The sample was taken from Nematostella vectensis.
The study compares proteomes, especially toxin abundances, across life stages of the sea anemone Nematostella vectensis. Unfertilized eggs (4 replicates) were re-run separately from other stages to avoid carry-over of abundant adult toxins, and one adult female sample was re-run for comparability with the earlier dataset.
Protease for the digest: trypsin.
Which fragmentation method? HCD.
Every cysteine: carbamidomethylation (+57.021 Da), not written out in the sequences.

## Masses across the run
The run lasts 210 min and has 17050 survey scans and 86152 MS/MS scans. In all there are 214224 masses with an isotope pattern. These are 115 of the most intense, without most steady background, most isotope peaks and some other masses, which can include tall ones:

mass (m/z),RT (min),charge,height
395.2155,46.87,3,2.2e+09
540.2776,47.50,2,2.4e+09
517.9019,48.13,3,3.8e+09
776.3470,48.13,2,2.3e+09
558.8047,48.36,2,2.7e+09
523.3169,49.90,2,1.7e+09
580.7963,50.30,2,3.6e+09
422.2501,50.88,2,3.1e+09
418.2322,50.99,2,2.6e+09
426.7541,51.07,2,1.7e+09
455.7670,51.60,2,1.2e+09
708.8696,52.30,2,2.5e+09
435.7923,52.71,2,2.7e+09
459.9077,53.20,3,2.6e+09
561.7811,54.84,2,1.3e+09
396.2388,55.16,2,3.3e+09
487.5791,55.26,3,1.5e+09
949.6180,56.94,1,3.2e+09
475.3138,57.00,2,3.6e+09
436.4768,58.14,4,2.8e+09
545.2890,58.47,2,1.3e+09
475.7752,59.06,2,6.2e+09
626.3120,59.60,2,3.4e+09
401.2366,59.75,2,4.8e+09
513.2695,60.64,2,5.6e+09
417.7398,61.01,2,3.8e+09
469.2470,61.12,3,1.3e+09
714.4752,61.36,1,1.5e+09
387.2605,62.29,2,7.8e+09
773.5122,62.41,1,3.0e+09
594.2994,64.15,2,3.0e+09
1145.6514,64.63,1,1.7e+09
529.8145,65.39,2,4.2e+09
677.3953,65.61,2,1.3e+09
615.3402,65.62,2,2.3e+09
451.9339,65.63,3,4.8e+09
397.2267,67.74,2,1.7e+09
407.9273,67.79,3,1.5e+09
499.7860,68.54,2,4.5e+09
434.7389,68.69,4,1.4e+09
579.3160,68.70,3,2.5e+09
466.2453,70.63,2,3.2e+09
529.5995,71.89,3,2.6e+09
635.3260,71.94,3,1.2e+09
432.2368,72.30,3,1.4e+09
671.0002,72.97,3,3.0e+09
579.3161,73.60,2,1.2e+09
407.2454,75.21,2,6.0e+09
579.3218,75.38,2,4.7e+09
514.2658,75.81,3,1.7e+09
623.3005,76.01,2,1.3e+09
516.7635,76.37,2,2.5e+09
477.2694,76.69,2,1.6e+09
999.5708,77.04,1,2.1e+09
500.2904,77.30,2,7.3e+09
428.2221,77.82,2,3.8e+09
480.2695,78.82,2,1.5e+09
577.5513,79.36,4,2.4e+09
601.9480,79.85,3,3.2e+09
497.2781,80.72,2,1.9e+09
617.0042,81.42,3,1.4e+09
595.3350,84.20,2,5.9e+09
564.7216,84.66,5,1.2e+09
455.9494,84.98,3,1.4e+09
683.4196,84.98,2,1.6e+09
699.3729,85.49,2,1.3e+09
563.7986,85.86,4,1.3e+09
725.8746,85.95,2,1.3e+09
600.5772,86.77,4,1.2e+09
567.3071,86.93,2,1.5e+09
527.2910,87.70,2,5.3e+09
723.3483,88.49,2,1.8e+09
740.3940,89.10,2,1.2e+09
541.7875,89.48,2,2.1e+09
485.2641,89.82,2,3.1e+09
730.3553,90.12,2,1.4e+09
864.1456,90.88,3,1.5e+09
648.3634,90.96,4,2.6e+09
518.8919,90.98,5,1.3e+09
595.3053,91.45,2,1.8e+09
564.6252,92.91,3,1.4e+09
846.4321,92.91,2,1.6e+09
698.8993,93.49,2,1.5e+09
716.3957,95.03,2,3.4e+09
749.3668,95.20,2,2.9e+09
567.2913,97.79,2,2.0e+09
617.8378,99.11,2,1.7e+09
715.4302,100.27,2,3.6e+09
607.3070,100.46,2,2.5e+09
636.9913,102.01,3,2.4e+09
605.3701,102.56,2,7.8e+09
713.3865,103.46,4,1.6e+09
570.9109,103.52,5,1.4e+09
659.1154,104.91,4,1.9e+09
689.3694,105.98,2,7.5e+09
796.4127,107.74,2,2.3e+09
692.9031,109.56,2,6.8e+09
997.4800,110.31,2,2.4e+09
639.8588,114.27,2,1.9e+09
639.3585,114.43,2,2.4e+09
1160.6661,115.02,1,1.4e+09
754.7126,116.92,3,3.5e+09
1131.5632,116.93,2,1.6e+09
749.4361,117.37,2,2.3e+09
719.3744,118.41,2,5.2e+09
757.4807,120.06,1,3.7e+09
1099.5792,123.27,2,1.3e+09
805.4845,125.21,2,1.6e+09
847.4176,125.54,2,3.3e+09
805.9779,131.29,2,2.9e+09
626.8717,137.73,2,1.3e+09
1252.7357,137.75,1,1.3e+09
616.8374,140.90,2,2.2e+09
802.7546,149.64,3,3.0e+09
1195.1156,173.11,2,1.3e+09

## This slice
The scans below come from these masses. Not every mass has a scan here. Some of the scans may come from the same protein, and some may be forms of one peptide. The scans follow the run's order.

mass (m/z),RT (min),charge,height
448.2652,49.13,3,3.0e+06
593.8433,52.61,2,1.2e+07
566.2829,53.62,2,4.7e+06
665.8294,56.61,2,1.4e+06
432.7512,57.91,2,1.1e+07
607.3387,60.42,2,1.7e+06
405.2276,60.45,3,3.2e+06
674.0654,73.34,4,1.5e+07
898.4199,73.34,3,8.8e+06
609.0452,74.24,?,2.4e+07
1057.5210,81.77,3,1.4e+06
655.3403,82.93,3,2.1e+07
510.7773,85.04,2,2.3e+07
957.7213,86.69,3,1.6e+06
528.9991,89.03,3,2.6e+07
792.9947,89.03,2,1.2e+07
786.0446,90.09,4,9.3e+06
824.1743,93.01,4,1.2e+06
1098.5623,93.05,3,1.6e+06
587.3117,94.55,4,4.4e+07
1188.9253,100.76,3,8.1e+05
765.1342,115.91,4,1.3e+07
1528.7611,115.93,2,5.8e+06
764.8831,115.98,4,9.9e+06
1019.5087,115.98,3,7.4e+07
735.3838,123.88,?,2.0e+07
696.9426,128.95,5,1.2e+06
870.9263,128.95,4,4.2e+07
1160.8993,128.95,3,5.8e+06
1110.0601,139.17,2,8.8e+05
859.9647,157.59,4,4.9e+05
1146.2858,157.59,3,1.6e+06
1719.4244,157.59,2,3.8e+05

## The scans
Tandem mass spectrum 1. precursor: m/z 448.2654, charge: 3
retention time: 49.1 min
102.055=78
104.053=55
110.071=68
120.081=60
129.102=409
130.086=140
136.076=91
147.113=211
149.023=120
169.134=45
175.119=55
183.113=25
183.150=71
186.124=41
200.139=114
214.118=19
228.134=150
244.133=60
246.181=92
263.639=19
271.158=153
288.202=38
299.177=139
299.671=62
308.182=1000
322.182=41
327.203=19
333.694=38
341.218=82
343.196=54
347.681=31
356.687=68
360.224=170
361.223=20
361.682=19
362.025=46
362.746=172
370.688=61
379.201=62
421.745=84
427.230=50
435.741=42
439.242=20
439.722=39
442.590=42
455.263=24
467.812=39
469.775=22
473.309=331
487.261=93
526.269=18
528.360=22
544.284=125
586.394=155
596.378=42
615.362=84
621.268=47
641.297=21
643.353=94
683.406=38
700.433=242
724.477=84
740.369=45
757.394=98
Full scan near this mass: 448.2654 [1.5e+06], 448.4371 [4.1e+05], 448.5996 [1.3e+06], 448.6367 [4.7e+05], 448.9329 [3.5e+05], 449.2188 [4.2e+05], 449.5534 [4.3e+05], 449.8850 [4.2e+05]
Suggested sequence: RKSDGVNIINVK, 99%
Marked peaks:
147.113 y1 +K
246.181 y2 +V
360.224 y3 +N
473.309 y4 +I
586.394 y5 +I
700.433 y6 +N
487.261 b4
244.133 b4++
544.284 b5 +G
643.353 b6 +V
322.182 b6++
757.394 b7 +N
379.201 b7++
435.741 b8++ +I
129.102 y1-H2O
130.086 y1-NH3
343.196 y3-NH3
683.406 y6-NH3
526.269 b5-H2O
263.639 b5-H2O++
740.369 b7-NH3
370.688 b7-NH3++
427.230 b8-NH3++
442.590 precursor-NH3+++
327.203 int VNI
341.218 int NII
455.263 int NIIN

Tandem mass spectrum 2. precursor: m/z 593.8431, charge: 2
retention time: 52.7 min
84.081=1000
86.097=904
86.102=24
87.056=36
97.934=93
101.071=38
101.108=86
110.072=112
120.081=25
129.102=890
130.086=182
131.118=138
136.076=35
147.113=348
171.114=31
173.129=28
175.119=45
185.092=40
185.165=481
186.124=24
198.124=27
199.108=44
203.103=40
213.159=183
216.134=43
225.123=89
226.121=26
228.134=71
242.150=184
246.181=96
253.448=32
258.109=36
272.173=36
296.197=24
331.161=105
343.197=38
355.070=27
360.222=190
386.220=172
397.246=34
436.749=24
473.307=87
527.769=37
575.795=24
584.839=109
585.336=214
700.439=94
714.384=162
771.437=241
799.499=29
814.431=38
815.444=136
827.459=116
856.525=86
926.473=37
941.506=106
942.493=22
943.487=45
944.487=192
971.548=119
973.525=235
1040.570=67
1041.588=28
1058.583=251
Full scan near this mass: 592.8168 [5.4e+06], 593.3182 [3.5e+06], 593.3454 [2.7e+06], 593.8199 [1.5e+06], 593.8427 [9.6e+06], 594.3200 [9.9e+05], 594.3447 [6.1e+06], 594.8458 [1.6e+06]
Compared with scan 1, this peptide measures about 156.10 Da lighter. The peaks in common include scan 1's y1, y2, y3, y4 and y6. Shifted by that mass: scan 1's b4 to 331.161 (b3 here).
Suggested sequence: KSDGVNIINVK, 99%
Marked peaks:
147.113 y1 +K
246.181 y2 +V
360.222 y3 +N
473.307 y4 +I
700.439 y6 +NI
799.499 y7 +V
856.525 y8 +G
971.548 y9 +D
1058.583 y10 +S
216.134 b2 +KS
331.161 b3 +D
714.384 b7
827.459 b8 +I
941.506 b9 +N
1040.570 b10 +V
129.102 y1-H2O
130.086 y1-NH3
343.197 y3-NH3
198.124 b2-H2O
199.108 b2-NH3
101.108 a1
584.839 precursor-H2O++
585.336 precursor-NH3++
228.134 int NI
84.081 Imm-K-NH3
86.097 Imm-L/I
87.056 Imm-N

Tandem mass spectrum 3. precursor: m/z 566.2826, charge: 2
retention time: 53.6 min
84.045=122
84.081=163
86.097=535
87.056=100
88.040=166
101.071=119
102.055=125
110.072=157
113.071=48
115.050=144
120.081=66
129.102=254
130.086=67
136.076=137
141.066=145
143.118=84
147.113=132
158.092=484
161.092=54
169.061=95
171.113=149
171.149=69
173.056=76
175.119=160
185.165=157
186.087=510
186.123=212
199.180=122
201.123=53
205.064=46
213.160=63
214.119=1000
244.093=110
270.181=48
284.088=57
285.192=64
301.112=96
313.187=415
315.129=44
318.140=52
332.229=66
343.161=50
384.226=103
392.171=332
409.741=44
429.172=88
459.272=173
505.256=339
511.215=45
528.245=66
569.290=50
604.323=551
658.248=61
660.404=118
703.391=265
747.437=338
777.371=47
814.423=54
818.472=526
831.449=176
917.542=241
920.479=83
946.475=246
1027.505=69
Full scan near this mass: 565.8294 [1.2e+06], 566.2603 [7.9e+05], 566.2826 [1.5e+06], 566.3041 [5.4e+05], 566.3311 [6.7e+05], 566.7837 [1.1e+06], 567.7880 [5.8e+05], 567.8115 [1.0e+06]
Suggested sequence: NADQVVLGCR, 99%
Marked peaks:
175.119 y1 +R
392.171 y3 +GC
505.256 y4 +L
604.323 y5 +V
703.391 y6 +V
831.449 y7 +Q
946.475 y8 +D
186.087 b2 +NA
301.112 b3 +D
429.172 b4 +Q
528.245 b5 +V
814.423 y7-NH3
169.061 b2-NH3
284.088 b3-NH3
511.215 b5-NH3
87.056 a1
158.092 a2
270.181 int VLG
315.129 int ADQ
343.161 int DQV
84.045 Imm-Q-NH3
86.097 Imm-L/I
88.040 Imm-D
101.071 Imm-Q

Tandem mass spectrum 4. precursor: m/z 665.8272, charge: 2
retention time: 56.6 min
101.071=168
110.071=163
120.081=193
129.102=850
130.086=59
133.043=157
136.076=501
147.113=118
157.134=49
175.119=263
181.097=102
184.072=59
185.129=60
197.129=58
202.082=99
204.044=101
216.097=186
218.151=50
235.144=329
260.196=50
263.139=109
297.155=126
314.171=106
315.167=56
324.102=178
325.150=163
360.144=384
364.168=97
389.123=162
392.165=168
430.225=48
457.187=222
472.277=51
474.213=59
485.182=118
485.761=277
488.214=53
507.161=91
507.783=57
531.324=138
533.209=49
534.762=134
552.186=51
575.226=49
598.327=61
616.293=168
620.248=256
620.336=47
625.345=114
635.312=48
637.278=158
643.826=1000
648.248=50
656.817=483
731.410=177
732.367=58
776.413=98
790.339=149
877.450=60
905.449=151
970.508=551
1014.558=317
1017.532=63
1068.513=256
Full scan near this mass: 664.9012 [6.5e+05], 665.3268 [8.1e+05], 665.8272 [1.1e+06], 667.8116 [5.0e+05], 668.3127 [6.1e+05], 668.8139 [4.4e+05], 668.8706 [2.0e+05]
Suggested sequence: VYYENMDKLR, 95%
Marked peaks:
175.119 y1 +R
531.324 y4 +DKL
776.413 y6 +NM
905.449 y7 +E
1068.513 y8 +Y
534.762 y8++
616.293 y9++ +Y
263.139 b2 +VY
235.144 a2
656.817 precursor-H2O++
136.076 Imm-Y

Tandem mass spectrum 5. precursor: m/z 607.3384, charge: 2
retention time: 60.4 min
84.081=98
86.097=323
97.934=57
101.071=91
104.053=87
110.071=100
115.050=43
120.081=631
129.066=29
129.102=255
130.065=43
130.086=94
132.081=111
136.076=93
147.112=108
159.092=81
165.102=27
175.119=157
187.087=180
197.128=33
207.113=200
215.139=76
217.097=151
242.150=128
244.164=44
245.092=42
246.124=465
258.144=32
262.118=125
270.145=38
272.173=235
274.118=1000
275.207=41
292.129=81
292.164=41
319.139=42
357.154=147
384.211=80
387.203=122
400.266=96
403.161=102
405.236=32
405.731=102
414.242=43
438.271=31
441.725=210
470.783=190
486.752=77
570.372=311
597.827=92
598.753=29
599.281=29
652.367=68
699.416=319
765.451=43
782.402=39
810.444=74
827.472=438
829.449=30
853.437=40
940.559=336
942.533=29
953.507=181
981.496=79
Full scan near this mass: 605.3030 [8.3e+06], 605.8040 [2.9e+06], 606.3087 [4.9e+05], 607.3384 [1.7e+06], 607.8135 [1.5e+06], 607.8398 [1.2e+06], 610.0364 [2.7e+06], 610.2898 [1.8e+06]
Suggested sequence: SWIQEGLKPR, 99%
Marked peaks:
175.119 y1 +R
272.173 y2 +P
400.266 y3 +K
570.372 y5 +GL
699.416 y6 +E
827.472 y7 +Q
414.242 y7++
940.559 y8 +I
470.783 y8++
274.118 b2 +SW
387.203 b3 +I
810.444 y7-NH3
405.236 y7-H2O++
405.731 y7-NH3++
246.124 a2
242.150 int IQ
84.081 Imm-K-NH3
86.097 Imm-L/I
101.071 Imm-Q
159.092 Imm-W

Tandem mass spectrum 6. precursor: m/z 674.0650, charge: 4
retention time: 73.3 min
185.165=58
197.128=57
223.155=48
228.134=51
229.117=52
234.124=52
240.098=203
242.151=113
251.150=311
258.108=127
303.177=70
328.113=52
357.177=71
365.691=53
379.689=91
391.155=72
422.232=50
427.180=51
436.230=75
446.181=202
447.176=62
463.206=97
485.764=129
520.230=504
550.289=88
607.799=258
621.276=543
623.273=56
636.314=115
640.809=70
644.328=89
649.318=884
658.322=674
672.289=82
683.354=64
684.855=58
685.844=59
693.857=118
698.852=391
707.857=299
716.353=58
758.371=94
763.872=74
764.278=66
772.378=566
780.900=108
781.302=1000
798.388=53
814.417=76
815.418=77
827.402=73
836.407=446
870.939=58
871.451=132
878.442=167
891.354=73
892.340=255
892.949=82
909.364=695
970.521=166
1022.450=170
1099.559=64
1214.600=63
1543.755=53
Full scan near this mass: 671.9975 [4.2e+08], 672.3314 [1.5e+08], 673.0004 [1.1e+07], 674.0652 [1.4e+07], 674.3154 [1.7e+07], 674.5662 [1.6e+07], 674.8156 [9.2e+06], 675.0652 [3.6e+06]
Suggested sequence: LHQQNHLVEDTVEQLQCTGCQR, 90%
Marked peaks:
303.177 y2 +QR
463.206 y3 +C
520.230 y4 +G
621.276 y5 +T
781.302 y6 +C
391.155 y6++
909.364 y7 +Q
1022.450 y8 +L
251.150 b2 +LH
758.371 b6
379.689 b6++
871.451 b7 +L
436.230 b7++
970.521 b8 +V
485.764 b8++
1099.559 b9 +E
550.289 b9++
1214.600 b10 +D
607.799 b10++
658.322 b11++ +T
707.857 b12++ +V
1543.755 b13 +E
772.378 b13++
836.407 b14++ +Q
892.949 b15++ +L
446.181 y3-NH3
764.278 y6-NH3
891.354 y7-H2O
892.340 y7-NH3
649.318 b11-H2O++
698.852 b12-H2O++
763.872 b13-NH3++
827.402 b14-H2O++
223.155 a2
229.117 int VE
240.098 int EQ-H2O
242.151 int QL
258.108 int EQ
357.177 int VEQ

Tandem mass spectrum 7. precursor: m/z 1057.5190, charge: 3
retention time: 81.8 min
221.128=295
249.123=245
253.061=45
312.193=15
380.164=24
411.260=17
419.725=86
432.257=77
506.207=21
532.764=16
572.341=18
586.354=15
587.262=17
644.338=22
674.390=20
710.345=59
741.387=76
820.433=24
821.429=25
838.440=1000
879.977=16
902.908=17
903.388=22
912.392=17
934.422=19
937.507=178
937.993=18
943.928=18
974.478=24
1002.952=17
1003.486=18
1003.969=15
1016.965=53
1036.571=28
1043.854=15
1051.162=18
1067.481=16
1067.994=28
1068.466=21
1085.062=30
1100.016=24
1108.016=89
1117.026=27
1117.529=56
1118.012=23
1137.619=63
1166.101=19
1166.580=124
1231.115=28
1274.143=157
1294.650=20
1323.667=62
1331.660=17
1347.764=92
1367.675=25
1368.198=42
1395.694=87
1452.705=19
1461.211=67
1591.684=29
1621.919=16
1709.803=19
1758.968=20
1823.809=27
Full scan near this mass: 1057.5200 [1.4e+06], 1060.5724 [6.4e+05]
Suggested sequence: TFMGSVSEYCIHHATTPITVVPPPDREK picked at isotope +1, 90%
Marked peaks:
432.257 y3 +REK
644.338 y5 +PD
741.387 y6 +P
838.440 y7 +P
419.725 y7++
937.507 y8 +V
1036.571 y9 +V
1137.619 y10 +T
1347.764 y12 +PI
674.390 y12++
1166.101 y20++
1274.143 y22++ +SE
1323.667 y23++ +V
1395.694 y25++ +GS
1461.211 y26++ +M
974.478 y26+++
249.123 b2 +TF
380.164 b3 +M
1016.965 b18++
1067.481 b19++ +T
1117.026 b20++ +V
820.433 y7-H2O
821.429 y7-NH3
1452.705 y26-NH3++
506.207 b5-H2O
902.908 b16-H2O++
1108.016 b20-H2O++
221.128 a2
1051.162 precursor-H2O+++
312.193 int TPI
411.260 int PITV
1117.529 b20++ isotope

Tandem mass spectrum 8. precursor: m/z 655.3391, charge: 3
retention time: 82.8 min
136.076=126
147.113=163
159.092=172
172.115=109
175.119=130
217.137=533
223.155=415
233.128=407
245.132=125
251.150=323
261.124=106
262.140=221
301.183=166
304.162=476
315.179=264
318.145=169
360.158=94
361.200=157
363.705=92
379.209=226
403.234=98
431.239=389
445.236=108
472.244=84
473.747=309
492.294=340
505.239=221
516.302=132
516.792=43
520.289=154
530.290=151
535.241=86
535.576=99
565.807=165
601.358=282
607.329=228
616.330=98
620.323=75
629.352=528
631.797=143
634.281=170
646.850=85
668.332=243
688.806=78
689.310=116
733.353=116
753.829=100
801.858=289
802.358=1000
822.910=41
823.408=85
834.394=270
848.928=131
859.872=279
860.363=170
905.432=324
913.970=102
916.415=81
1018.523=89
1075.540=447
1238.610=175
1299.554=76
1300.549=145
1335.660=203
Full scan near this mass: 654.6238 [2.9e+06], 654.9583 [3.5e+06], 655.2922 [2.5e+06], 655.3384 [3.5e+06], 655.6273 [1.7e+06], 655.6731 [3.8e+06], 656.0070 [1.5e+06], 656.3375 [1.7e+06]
Suggested sequence: HIQLHPYGLATVEGWDK, 99%
Marked peaks:
147.113 y1 +K
262.140 y2 +D
505.239 y4 +GW
634.281 y5 +E
733.353 y6 +V
834.394 y7 +T
905.432 y8 +A
1018.523 y9 +L
1075.540 y10 +G
1238.610 y11 +Y
1335.660 y12 +P
668.332 y12++
913.970 y16++
251.150 b2 +HI
379.209 b3 +Q
492.294 b4 +L
629.352 b5 +H
315.179 b5++
363.705 b6++ +P
445.236 b7++ +Y
473.747 b8++ +G
530.290 b9++ +L
565.807 b10++ +A
616.330 b11++ +T
848.928 y15-NH3++
361.200 b3-H2O
607.329 b11-H2O++
223.155 a2
601.358 a5
233.128 int PY-CO
261.124 int PY
318.145 int PYG
136.076 Imm-Y
159.092 Imm-W

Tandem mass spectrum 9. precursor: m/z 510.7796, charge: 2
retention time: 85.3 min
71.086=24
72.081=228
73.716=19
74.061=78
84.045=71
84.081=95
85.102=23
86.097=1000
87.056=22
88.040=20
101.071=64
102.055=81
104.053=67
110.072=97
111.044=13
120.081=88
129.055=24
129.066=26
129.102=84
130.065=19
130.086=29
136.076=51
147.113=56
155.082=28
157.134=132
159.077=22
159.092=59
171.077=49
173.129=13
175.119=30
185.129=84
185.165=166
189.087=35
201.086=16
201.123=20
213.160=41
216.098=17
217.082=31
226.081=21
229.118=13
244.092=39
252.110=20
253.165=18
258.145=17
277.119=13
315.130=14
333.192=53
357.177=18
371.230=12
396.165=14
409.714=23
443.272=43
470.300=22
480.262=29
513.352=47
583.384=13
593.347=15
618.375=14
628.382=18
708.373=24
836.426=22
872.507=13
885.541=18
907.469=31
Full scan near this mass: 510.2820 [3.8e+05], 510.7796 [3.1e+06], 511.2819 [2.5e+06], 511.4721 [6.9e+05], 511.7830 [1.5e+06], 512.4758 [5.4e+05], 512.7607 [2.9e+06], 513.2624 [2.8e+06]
Suggested sequence: IAQDIFWK, 99%
Marked peaks:
147.113 y1 +K
333.192 y2 +W
480.262 y3 +F
593.347 y4 +I
708.373 y5 +D
836.426 y6 +Q
907.469 y7 +A
185.129 b2 +IA
129.102 y1-H2O
130.086 y1-NH3
409.714 y6-H2O++
157.134 a2
201.123 int DI-CO
216.098 int QD-CO
229.118 int DI
244.092 int QD
315.130 int AQD
357.177 int QDI
84.045 Imm-Q-NH3
84.081 Imm-K-NH3
86.097 Imm-L/I
88.040 Imm-D
101.071 Imm-Q
120.081 Imm-F
159.092 Imm-W

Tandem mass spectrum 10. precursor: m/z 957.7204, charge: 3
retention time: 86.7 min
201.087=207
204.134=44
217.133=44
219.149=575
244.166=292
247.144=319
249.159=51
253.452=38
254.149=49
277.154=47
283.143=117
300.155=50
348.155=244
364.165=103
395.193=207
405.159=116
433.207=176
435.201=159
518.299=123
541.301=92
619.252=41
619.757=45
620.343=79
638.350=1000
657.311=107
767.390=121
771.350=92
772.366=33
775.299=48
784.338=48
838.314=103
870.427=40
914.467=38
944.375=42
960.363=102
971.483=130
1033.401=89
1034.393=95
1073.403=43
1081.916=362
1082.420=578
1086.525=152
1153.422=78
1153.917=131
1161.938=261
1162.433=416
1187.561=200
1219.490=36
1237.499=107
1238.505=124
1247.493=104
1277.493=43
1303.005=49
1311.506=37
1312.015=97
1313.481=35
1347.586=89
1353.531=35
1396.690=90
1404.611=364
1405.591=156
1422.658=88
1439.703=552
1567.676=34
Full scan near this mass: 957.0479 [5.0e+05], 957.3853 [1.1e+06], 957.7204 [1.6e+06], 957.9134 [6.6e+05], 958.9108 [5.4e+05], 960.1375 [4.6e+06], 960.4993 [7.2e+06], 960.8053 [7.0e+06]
Suggested sequence: FVEGICPFCNYEDARGDQCDACGK picked at isotope +3, 75%; alternatively FVEGICPFCN(+0.98)YEDARGDQCDACGK picked at isotope +2, 15%
Either deamidation, or the instrument picked a heavier isotope.
Marked peaks (top candidate):
204.134 y2 +GK
364.165 y3 +C
435.201 y4 +A
838.314 y7 +QCD
1237.499 y11
619.252 y11++
1033.401 y17++
1081.916 y18++ +P
1161.938 y19++ +C
1311.506 y22++ +EGI
247.144 b2 +FV
433.207 b4 +EG
1219.490 y11-H2O
1073.403 y18-NH3++
1153.422 y19-NH3++
1303.005 y22-NH3++
219.149 a2
300.155 int EGI
405.159 int CPF
619.757 y11++ isotope
1082.420 y18++ isotope
1153.917 y19-NH3++ isotope
1162.433 y19++ isotope
1238.505 y11 isotope
1312.015 y22++ isotope

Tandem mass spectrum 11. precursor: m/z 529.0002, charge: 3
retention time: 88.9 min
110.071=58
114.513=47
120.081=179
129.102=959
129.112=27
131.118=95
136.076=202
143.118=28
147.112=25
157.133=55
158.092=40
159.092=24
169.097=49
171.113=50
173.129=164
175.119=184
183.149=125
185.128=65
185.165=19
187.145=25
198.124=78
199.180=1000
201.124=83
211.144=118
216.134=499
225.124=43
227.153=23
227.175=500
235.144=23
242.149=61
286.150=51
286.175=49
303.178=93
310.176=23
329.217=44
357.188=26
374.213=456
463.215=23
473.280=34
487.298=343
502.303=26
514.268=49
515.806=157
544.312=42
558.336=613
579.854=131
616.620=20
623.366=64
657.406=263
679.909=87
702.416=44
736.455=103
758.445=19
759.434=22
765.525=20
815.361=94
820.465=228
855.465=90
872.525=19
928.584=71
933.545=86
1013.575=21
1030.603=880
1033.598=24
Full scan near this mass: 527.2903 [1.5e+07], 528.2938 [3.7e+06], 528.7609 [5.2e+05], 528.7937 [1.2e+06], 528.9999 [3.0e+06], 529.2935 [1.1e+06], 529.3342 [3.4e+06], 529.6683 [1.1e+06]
Suggested sequence: ILISKPLYVALAQR, 99%
Marked peaks:
175.119 y1 +R
303.178 y2 +Q
374.213 y3 +A
487.298 y4 +L
558.336 y5 +A
657.406 y6 +V
820.465 y7 +Y
933.545 y8 +L
1030.603 y9 +P
515.806 y9++
579.854 y10++ +K
623.366 y11++ +S
679.909 y12++ +I
736.455 y13++ +L
227.175 b2 +IL
765.525 b7
928.584 b8 +Y
158.092 y1-NH3
286.150 y2-NH3
357.188 y3-NH3
1013.575 y9-NH3
199.180 a2
143.118 int VA-CO
157.133 int AL-CO
171.113 int VA
173.129 int IS-CO
183.149 int PL-CO
185.128 int AL
198.124 int SK-H2O
201.124 int IS
211.144 int PL
216.134 int SK
329.217 int ISK
502.303 int KPLY
544.312 int PLYVA
129.112 Imm-R
136.076 Imm-Y

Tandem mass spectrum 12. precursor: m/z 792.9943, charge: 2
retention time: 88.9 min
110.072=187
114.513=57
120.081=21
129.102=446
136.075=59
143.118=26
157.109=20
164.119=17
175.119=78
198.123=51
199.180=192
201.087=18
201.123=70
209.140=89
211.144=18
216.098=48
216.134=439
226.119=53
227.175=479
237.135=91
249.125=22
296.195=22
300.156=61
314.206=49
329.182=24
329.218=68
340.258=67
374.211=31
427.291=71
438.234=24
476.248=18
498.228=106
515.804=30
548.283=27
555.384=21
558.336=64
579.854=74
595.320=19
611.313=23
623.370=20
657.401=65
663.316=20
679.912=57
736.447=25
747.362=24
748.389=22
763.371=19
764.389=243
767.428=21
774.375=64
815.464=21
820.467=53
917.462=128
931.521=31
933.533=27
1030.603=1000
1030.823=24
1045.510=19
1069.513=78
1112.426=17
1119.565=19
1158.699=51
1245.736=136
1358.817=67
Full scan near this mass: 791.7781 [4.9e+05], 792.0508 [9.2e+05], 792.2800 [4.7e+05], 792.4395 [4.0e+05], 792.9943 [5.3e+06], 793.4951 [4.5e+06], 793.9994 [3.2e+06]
The same neutral mass as scan 11, at another charge and at about the same time. The peaks in common include scan 11's y6, y7, y9, y9++, y10++, y11++, y12++ and y13++.
Suggested sequence: ILISKPLYVALAQR, 99%
Marked peaks:
175.119 y1 +R
374.211 y3 +AQ
558.336 y5 +AL
657.401 y6 +V
820.467 y7 +Y
1030.603 y9 +PL
515.804 y9++
1158.699 y10 +K
579.854 y10++
1245.736 y11 +S
623.370 y11++
1358.817 y12 +I
679.912 y12++
736.447 y13++ +L
227.175 b2 +IL
340.258 b3 +I
427.291 b4 +S
555.384 b5 +K
157.109 y1-H2O
199.180 a2
198.123 int SK-H2O
201.123 int IS
211.144 int PL
216.134 int SK
296.195 int LIS-H2O
314.206 int LIS
329.218 int ISK
136.075 Imm-Y

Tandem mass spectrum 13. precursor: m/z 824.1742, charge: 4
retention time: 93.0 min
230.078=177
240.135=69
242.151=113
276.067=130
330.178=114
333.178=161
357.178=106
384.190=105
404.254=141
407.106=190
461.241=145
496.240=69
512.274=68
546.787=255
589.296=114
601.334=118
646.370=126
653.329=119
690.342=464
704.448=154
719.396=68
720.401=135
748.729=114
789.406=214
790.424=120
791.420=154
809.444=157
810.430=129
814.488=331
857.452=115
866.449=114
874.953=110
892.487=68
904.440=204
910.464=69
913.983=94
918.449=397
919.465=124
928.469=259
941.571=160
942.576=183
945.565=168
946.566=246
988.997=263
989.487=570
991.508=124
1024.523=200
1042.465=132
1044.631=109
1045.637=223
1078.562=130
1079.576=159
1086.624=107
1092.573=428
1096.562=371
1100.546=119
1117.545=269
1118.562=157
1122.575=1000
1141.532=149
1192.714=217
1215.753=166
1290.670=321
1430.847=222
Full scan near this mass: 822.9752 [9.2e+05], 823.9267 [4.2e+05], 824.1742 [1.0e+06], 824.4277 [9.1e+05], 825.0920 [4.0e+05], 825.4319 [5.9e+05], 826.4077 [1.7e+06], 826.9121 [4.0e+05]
Suggested sequence: AKPSATPSSTPAPGAASPATIEALQAEVTQQGEK picked at isotope +2, 90%
Marked peaks:
333.178 y3 +GEK
461.241 y4 +Q
589.296 y5 +Q
690.342 y6 +T
789.406 y7 +V
918.449 y8 +E
989.487 y9 +A
1117.545 y10 +Q
928.469 b10
1096.562 b12 +PA
874.953 b20++
910.464 b10-H2O
1078.562 b12-H2O
1079.576 b24-NH3++
357.178 int PSAT
384.190 int PGAAS
512.274 int PATIE

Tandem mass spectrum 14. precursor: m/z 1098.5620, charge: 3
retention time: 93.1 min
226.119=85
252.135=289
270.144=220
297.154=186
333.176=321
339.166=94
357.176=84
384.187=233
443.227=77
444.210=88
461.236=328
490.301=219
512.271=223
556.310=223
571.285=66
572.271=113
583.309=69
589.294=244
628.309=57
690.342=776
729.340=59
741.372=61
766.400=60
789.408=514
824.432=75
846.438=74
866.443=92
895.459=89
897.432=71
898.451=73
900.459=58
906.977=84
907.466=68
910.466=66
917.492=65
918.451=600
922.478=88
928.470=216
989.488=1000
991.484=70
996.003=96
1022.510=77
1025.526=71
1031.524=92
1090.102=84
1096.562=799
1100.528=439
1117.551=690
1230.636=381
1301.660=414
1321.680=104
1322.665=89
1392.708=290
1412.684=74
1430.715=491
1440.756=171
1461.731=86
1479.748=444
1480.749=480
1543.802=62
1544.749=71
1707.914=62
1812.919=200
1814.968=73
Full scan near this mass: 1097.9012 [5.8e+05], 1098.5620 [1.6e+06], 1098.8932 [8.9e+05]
Suggested sequence: AKPSATPSSTPAPGAASPATIEALQAEVTQQGEK picked at isotope +2, 99%
Marked peaks:
333.176 y3 +GEK
461.236 y4 +Q
589.294 y5 +Q
690.342 y6 +T
789.408 y7 +V
918.451 y8 +E
989.488 y9 +A
1117.551 y10 +Q
1230.636 y11 +L
1301.660 y12 +A
1430.715 y13 +E
1543.802 y14 +I
1812.919 y17 +PAT
906.977 y17++
556.310 b6
928.470 b10
1025.526 b11 +P
1096.562 b12 +A
1321.680 b15 +PGA
1392.708 b16 +A
1479.748 b17 +S
824.432 b19++ +PA
996.003 b22++ +TIE
1031.524 b23++ +A
443.227 y4-H2O
444.210 y4-NH3
571.285 y5-H2O
572.271 y5-NH3
1100.528 y10-NH3
1412.684 y13-H2O
898.451 y17-NH3++
270.144 b6-NH3++
910.466 b10-H2O
1461.731 b17-H2O
866.443 b20-NH3++
922.478 b21-H2O++
1022.510 b23-H2O++
226.119 int APG
297.154 int APGA
357.176 int PSAT
384.187 int PGAAS
512.271 int PATIE
583.309 int PATIEA
1480.749 b17 isotope

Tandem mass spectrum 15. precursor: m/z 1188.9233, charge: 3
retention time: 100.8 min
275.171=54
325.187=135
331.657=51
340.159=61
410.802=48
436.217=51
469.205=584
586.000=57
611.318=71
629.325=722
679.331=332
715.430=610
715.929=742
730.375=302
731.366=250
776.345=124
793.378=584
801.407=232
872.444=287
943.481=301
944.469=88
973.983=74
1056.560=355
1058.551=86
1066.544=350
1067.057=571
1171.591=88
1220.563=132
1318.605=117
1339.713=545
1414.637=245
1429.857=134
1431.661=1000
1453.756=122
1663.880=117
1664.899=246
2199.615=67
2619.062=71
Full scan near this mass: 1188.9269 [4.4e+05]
Suggested sequence: NPPPAGQMPEGGQGIPGGQEPLNPSVLAAATPQEQK picked at isotope +2, 75%; alternatively NPPPAGQMPEGGQGIPGGQ(+0.98)EPLNPSVLAAATPQEQK picked at isotope +1, 5%
Either deamidation, or the instrument picked a heavier isotope.
Marked peaks (top candidate):
275.171 y2 +QK
629.325 y5 +PQE
730.375 y6 +T
801.407 y7 +A
872.444 y8 +A
943.481 y9 +A
1056.560 y10 +L
1339.713 y13 +PSV
1453.756 y14 +N
1663.880 y16 +PL
1066.544 y21++
793.378 b8
1431.661 b15
611.318 y5-H2O
776.345 b8-NH3
1414.637 b15-NH3
325.187 int PLN
340.159 int PGGQ
469.205 int PEGGQ

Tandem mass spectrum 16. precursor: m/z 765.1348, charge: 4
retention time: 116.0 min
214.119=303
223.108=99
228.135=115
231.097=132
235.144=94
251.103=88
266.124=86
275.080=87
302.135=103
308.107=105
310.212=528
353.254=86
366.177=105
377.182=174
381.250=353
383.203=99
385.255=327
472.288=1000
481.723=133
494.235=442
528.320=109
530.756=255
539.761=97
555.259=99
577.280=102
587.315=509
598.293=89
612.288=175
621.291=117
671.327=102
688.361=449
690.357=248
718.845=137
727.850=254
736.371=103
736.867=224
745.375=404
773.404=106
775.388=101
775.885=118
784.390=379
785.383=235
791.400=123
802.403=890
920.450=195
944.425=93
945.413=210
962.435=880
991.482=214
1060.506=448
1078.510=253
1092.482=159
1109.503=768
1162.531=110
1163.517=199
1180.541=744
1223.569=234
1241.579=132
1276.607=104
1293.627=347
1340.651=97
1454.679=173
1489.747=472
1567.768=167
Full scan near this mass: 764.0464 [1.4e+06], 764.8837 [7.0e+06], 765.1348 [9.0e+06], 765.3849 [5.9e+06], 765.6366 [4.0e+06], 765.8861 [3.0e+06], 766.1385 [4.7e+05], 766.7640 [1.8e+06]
Suggested sequence: IDHQPVTEASYVNIPVIAFCNTDSPLR picked at isotope +1, 99%
Marked peaks:
385.255 y3 +PLR
472.288 y4 +S
587.315 y5 +D
688.361 y6 +T
802.403 y7 +N
962.435 y8 +C
481.723 y8++
1109.503 y9 +F
555.259 y9++
1180.541 y10 +A
1293.627 y11 +I
1489.747 y13 +PV
745.375 y13++
366.177 b3 +IDH
494.235 b4 +Q
690.357 b6 +PV
791.400 b7 +T
920.450 b8 +E
991.482 b9 +A
1078.510 b10 +S
539.761 b10++
1241.579 b11 +Y
621.291 b11++
1340.651 b12 +V
1454.679 b13 +N
727.850 b13++
1567.768 b14 +I
784.390 b14++
228.135 y4-NH3++
785.383 y7-NH3
944.425 y8-H2O
945.413 y8-NH3
1092.482 y9-NH3
1162.531 y10-H2O
1163.517 y10-NH3
1276.607 y11-NH3
736.371 y13-H2O++
736.867 y13-NH3++
1060.506 b10-H2O
530.756 b10-H2O++
1223.569 b11-H2O
612.288 b11-H2O++
718.845 b13-H2O++
775.388 b14-H2O++
214.119 int VN
223.108 int SY-CO
231.097 int TE
251.103 int SY
266.124 int HQ
275.080 int CN
302.135 int TEA
308.107 int FC
310.212 int IPV
377.182 int YVN
381.250 int PVIA
528.320 int PVIAF
775.885 b14-H2O++ isotope

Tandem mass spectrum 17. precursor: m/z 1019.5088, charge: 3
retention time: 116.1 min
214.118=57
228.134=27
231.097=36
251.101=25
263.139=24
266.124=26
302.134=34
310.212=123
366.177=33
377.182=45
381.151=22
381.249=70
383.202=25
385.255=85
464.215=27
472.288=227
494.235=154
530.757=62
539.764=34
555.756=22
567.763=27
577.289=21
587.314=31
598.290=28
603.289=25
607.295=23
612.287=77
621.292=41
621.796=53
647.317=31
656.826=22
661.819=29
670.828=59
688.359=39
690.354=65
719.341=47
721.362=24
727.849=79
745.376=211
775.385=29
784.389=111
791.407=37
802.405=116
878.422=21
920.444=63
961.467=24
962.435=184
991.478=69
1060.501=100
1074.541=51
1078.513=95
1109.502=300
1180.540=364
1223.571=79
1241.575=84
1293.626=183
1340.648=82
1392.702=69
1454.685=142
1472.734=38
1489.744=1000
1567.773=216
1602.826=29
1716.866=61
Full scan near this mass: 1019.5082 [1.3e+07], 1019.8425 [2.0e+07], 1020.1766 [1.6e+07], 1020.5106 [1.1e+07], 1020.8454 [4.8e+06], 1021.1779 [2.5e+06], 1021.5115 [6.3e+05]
Suggested sequence: IDHQPVTEASYVNIPVIAFCNTDSPLR, 99%
Marked peaks:
385.255 y3 +PLR
472.288 y4 +S
587.314 y5 +D
688.359 y6 +T
802.405 y7 +N
962.435 y8 +C
1109.502 y9 +F
1180.540 y10 +A
1293.626 y11 +I
647.317 y11++
1392.702 y12 +V
1489.744 y13 +P
745.376 y13++
1602.826 y14 +I
1716.866 y15 +N
366.177 b3 +IDH
494.235 b4 +Q
690.354 b6 +PV
791.407 b7 +T
920.444 b8 +E
991.478 b9 +A
1078.513 b10 +S
539.764 b10++
1241.575 b11 +Y
621.292 b11++
1340.648 b12 +V
670.828 b12++
1454.685 b13 +N
727.849 b13++
1567.773 b14 +I
784.389 b14++
228.134 y4-NH3++
1060.501 b10-H2O
530.757 b10-H2O++
1223.571 b11-H2O
612.287 b11-H2O++
661.819 b12-H2O++
719.341 b13-NH3++
775.385 b14-H2O++
214.118 int VN
231.097 int TE
251.101 int SY
263.139 int YV
266.124 int HQ
302.134 int TEA
310.212 int IPV
377.182 int YVN
381.151 int DHQ
381.249 int PVIA
464.215 int SYVN
621.796 b11++ isotope

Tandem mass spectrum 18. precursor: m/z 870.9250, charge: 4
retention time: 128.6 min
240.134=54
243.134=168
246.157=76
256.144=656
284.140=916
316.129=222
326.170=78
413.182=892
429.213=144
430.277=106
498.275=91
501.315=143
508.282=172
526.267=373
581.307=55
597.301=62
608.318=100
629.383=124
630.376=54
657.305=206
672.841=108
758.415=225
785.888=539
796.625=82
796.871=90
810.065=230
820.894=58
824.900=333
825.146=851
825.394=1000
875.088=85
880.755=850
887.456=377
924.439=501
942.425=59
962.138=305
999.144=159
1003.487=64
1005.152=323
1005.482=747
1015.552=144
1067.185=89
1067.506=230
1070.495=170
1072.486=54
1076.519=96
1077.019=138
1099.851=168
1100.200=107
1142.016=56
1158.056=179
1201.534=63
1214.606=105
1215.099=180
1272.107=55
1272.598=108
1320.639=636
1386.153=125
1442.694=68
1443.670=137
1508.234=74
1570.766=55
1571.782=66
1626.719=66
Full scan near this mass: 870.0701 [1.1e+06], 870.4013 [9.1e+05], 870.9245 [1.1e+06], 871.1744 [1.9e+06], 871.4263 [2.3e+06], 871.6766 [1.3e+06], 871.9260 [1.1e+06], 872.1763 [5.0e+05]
Suggested sequence: ALPWEIMPDLYFYRDPEEAEKEEQAALAR, 99%
Marked peaks:
246.157 y2 +AR
430.277 y4 +AL
501.315 y5 +A
629.383 y6 +Q
758.415 y7 +E
887.456 y8 +E
1015.552 y9 +K
508.282 y9++
608.318 y11++ +AE
672.841 y12++ +E
1570.766 y14 +PE
785.888 y14++
1076.519 y18++
1158.056 y19++ +Y
1214.606 y20++ +L
810.065 y20+++
1272.107 y21++ +D
1320.639 y22++ +P
880.755 y22+++
1386.153 y23++ +M
924.439 y23+++
1442.694 y24++ +I
962.138 y24+++
1005.152 y25+++ +E
1067.185 y26+++ +W
824.900 y27++++ +P
597.301 b5
1067.506 y18-H2O++
243.134 int EI
256.144 int PW-CO
284.140 int PW
316.129 int WE
326.170 int PDL
413.182 int PWE
429.213 int WEI
526.267 int LPWE
657.305 int PWEIM
825.146 y27++++ isotope
825.394 y27++++ 2nd isotope
1005.482 y25+++ isotope
1077.019 y18++ isotope
1215.099 y20++ isotope
1272.598 y21++ isotope
1571.782 y14 isotope

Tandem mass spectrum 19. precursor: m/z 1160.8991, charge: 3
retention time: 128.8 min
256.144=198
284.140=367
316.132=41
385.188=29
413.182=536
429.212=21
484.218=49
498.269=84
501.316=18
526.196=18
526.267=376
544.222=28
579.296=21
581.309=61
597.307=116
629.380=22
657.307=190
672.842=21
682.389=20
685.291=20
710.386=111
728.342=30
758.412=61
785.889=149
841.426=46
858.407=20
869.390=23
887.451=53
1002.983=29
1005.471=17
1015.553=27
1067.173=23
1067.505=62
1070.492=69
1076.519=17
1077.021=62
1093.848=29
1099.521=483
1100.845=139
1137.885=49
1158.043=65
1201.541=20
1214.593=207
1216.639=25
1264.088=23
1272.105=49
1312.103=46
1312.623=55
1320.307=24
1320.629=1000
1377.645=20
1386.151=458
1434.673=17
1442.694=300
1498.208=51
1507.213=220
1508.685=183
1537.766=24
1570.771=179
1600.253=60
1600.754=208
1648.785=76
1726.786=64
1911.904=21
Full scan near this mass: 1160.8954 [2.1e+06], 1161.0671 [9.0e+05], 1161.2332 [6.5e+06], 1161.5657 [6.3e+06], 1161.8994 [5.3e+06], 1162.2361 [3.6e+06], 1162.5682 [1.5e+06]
The same neutral mass as scan 18, in a different charge state and at about the same time. The peaks in common include that scan's y18++, y19++, y20++, y21++, y22++, y23++, y24++ and y26+++.
Suggested sequence: ALPWEIMPDLYFYRDPEEAEKEEQAALAR, 99%
Marked peaks:
501.316 y5
758.412 y7 +EQ
887.451 y8 +E
1015.553 y9 +K
672.842 y12++ +EAE
1570.771 y14 +PE
785.889 y14++
1002.983 y17++ +YRD
1076.519 y18++ +F
1158.043 y19++ +Y
1214.593 y20++ +L
1272.105 y21++ +D
1320.629 y22++ +P
1386.151 y23++ +M
1442.694 y24++ +I
1507.213 y25++ +E
1600.253 y26++ +W
1067.173 y26+++
1648.785 y27++ +P
1099.521 y27+++
597.307 b5
710.386 b6 +I
841.426 b7 +M
1067.505 y18-H2O++
1377.645 y23-NH3++
1498.208 y25-H2O++
579.296 b5-H2O
682.389 a6
256.144 int PW-CO
284.140 int PW
413.182 int PWE
429.212 int WEI
526.267 int LPWE
657.307 int PWEIM
1600.754 y26++ isotope

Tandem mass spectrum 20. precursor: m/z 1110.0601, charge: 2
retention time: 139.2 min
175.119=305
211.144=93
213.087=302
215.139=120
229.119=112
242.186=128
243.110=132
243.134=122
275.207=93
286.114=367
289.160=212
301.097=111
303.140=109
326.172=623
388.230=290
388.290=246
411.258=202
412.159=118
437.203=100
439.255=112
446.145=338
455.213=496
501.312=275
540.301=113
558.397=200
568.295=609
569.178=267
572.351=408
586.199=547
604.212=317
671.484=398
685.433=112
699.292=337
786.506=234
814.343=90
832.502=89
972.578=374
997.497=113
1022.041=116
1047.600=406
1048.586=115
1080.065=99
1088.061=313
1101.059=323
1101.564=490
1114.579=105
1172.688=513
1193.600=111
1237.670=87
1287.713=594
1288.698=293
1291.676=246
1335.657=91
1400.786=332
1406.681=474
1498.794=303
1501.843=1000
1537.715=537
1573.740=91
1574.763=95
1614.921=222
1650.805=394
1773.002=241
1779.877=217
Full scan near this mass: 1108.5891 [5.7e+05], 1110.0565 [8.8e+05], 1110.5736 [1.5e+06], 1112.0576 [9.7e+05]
Suggested sequence: IPDLELMDEDTNFIALVNR picked at isotope +1, 99%
Marked peaks:
175.119 y1 +R
289.160 y2 +N
388.230 y3 +V
501.312 y4 +L
572.351 y5 +A
685.433 y6 +I
832.502 y7 +F
1047.600 y9 +TN
1291.676 y11 +ED
1406.681 y12 +D
1537.715 y13 +M
1650.805 y14 +L
1779.877 y15 +E
211.144 b2 +IP
326.172 b3 +D
439.255 b4 +L
568.295 b5 +E
411.258 a4
540.301 a5
1101.059 precursor-NH3++
455.213 int PDLE
1101.564 precursor-NH3++ isotope

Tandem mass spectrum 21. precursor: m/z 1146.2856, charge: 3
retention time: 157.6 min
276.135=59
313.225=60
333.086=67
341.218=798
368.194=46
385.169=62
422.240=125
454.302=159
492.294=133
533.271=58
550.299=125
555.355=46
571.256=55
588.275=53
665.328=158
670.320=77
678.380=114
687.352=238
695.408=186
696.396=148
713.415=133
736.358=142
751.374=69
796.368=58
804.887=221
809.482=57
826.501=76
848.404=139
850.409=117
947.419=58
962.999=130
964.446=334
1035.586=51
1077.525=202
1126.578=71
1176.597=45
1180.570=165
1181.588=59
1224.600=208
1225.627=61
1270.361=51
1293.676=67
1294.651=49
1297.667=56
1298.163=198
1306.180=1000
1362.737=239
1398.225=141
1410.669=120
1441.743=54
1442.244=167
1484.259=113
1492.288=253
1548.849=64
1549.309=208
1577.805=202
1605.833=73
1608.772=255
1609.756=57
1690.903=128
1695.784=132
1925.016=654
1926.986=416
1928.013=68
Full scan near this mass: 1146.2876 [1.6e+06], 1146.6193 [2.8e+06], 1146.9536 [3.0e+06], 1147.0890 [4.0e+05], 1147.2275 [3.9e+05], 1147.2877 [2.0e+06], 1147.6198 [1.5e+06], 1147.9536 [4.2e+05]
Suggested sequence: NILITSALPYVNNVPHLGNIIGCVLSGDVFAR, 90%
Marked peaks:
492.294 y4
751.374 y7 +SGD
1180.570 y11
1293.676 y12 +I
1577.805 y15 +GNI
1690.903 y16 +L
1925.016 y18 +PH
962.999 y18++
1126.578 y21++ +NNV
1306.180 y24++ +PYV
1362.737 y25++ +L
1398.225 y26++ +A
1441.743 y27++ +S
1492.288 y28++ +T
1548.849 y29++ +I
341.218 b3 +NIL
454.302 b4 +I
555.355 b5 +T
713.415 b7 +SA
826.501 b8 +L
1297.667 y24-NH3++
695.408 b7-H2O
696.396 b7-NH3
809.482 b8-NH3
313.225 a3
588.275 int PYVNN
1442.244 y27++ isotope
Further peaks fit a co-eluting peptide: GLCGDMNGEQYDEFQSPTGEFLNNADQFQK, 3+, precursor 1147.15. Ions: y3 422.240, y4 550.299, y5 665.328, y6 736.358, y7 850.409, y8 964.446, y10 1224.600, y12 1410.669, y14 1608.772

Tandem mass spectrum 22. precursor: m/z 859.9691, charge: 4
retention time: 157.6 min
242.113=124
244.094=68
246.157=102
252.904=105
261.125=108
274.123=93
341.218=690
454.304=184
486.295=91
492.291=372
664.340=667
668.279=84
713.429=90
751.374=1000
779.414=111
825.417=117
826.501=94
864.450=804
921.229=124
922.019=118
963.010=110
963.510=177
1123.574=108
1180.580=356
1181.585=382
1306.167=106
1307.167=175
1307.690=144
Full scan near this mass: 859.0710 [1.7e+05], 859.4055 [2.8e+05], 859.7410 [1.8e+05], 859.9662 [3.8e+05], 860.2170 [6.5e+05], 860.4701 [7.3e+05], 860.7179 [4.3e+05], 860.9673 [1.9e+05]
The same neutral mass as scan 21, in a different charge state and at about the same time. Shared peaks include scan 21's b4, b7, b8, y4, y7, y11, y18++ and y24++.
Suggested sequence: NILITSALPYVNNVPHLGNIIGCVLSGDVFAR, 90%
Marked peaks:
246.157 y2 +AR
492.291 y4 +VF
664.340 y6 +GD
751.374 y7 +S
864.450 y8 +L
963.510 y9 +V
1123.574 y10 +C
1180.580 y11 +G
963.010 y18++
1306.167 y24++
341.218 b3 +NIL
454.304 b4 +I
713.429 b7 +TSA
826.501 b8 +L
922.019 b17-NH3++
261.125 int PY
1181.585 y11 isotope

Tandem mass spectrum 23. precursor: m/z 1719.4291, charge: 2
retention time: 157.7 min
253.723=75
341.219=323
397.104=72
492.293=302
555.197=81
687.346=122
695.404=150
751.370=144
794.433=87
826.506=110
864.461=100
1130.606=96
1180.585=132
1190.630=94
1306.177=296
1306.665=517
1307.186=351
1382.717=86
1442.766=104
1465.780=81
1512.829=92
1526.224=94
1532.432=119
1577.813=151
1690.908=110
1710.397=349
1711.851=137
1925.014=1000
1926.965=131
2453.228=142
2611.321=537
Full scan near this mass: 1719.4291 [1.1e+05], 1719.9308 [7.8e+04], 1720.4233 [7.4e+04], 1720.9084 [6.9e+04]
Suggested sequence: NILITSALPYVNNVPHLGNIIGCVLSGDVFAR picked at isotope +1, 90%
Marked peaks:
492.293 y4
751.370 y7 +SGD
864.461 y8 +L
1180.585 y11 +GCV
1577.813 y15
1690.908 y16 +L
1925.014 y18 +PH
2611.321 y24
1306.177 y24++
341.219 b3 +NIL
826.506 b8
1512.829 b14
695.404 b7-H2O
1710.397 precursor-NH3++
687.346 int PYVNNV

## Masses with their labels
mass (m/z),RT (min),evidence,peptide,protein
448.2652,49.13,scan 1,RKSDGVNIINVK,v1g198553
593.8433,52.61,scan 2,KSDGVNIINVK,v1g198553
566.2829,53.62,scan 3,NADQVVLGCR,UspA domain-containing protein (A7SNQ5)
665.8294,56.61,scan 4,VYYENMDKLR,"Methionine--tRNA ligase, cytoplasmic (A7SPM9)"
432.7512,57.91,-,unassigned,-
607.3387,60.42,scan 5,SWIQEGLKPR,"Methionine--tRNA ligase, cytoplasmic (A7SPM9)"
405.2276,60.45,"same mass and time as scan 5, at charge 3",SWIQEGLKPR,"Methionine--tRNA ligase, cytoplasmic (A7SPM9)"
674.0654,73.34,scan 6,LHQQNHLVEDTVEQLQCTGCQR,"Methionine--tRNA ligase, cytoplasmic (A7SPM9)"
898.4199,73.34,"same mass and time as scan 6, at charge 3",LHQQNHLVEDTVEQLQCTGCQR,"Methionine--tRNA ligase, cytoplasmic (A7SPM9)"
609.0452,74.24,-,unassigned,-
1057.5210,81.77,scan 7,TFMGSVSEYCIHHATTPITVVPPPDREK picked at isotope +1,UspA domain-containing protein (A7SNQ5)
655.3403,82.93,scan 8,HIQLHPYGLATVEGWDK,UspA domain-containing protein (A7SNQ5)
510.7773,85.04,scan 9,IAQDIFWK,"Methionine--tRNA ligase, cytoplasmic (A7SPM9)"
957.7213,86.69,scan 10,FVEGICPFCNYEDARGDQCDACGK picked at isotope +3 (uncertain),"Methionine--tRNA ligase, cytoplasmic (A7SPM9)"
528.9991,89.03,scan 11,ILISKPLYVALAQR,Polyadenylate-binding protein (A7SSV8)
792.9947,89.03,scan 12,ILISKPLYVALAQR,Polyadenylate-binding protein (A7SSV8)
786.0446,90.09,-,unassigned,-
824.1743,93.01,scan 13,AKPSATPSSTPAPGAASPATIEALQAEVTQQGEK picked at isotope +2,"Methionine--tRNA ligase, cytoplasmic (A7SPM9)"
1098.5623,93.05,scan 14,AKPSATPSSTPAPGAASPATIEALQAEVTQQGEK picked at isotope +2,"Methionine--tRNA ligase, cytoplasmic (A7SPM9)"
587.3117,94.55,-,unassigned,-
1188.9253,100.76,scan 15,NPPPAGQMPEGGQGIPGGQEPLNPSVLAAATPQEQK picked at isotope +2 (uncertain),"Polyadenylate-binding protein (A7SSV8), if the peptide is right"
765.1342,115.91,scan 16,IDHQPVTEASYVNIPVIAFCNTDSPLR picked at isotope +1,v1g198553
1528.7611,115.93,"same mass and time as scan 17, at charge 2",IDHQPVTEASYVNIPVIAFCNTDSPLR,v1g198553
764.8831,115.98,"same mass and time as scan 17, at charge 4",IDHQPVTEASYVNIPVIAFCNTDSPLR,v1g198553
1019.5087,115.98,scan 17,IDHQPVTEASYVNIPVIAFCNTDSPLR,v1g198553
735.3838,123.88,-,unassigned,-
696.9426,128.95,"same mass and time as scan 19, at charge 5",ALPWEIMPDLYFYRDPEEAEKEEQAALAR,v1g198553
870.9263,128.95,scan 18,ALPWEIMPDLYFYRDPEEAEKEEQAALAR,v1g198553
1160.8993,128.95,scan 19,ALPWEIMPDLYFYRDPEEAEKEEQAALAR,v1g198553
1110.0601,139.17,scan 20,IPDLELMDEDTNFIALVNR picked at isotope +1,"Methionine--tRNA ligase, cytoplasmic (A7SPM9)"
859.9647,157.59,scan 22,NILITSALPYVNNVPHLGNIIGCVLSGDVFAR,"Methionine--tRNA ligase, cytoplasmic (A7SPM9)"
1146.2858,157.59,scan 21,NILITSALPYVNNVPHLGNIIGCVLSGDVFAR,"Methionine--tRNA ligase, cytoplasmic (A7SPM9)"
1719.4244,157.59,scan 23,NILITSALPYVNNVPHLGNIIGCVLSGDVFAR picked at isotope +1,"Methionine--tRNA ligase, cytoplasmic (A7SPM9)"

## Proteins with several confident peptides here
- Scans 1, 2, 16, 17, 18 and 19: 4 peptides of Small ribosomal subunit protein uS2 (v1g198553, A7RKS5). These scans cover residues 41-52, 129-155 and 192-220 of its 310 residues.
- Scans 3, 7 and 8: 3 peptides of UspA domain-containing protein (NEMVEDRAFT_v1g237392, A7SNQ5). These scans cover residues 50-66, 114-123 and 131-158 of its 169 residues.
- Scans 4, 5, 6, 9, 10, 13, 14, 20, 21, 22 and 23: 8 peptides of Methionine--tRNA ligase, cytoplasmic (NEMVEDRAFT_v1g10320, A7SPM9). These scans cover residues 8-39, 108-137, 143-166, 222-231, 407-425, 429-438 and 565-598 of its 646 residues.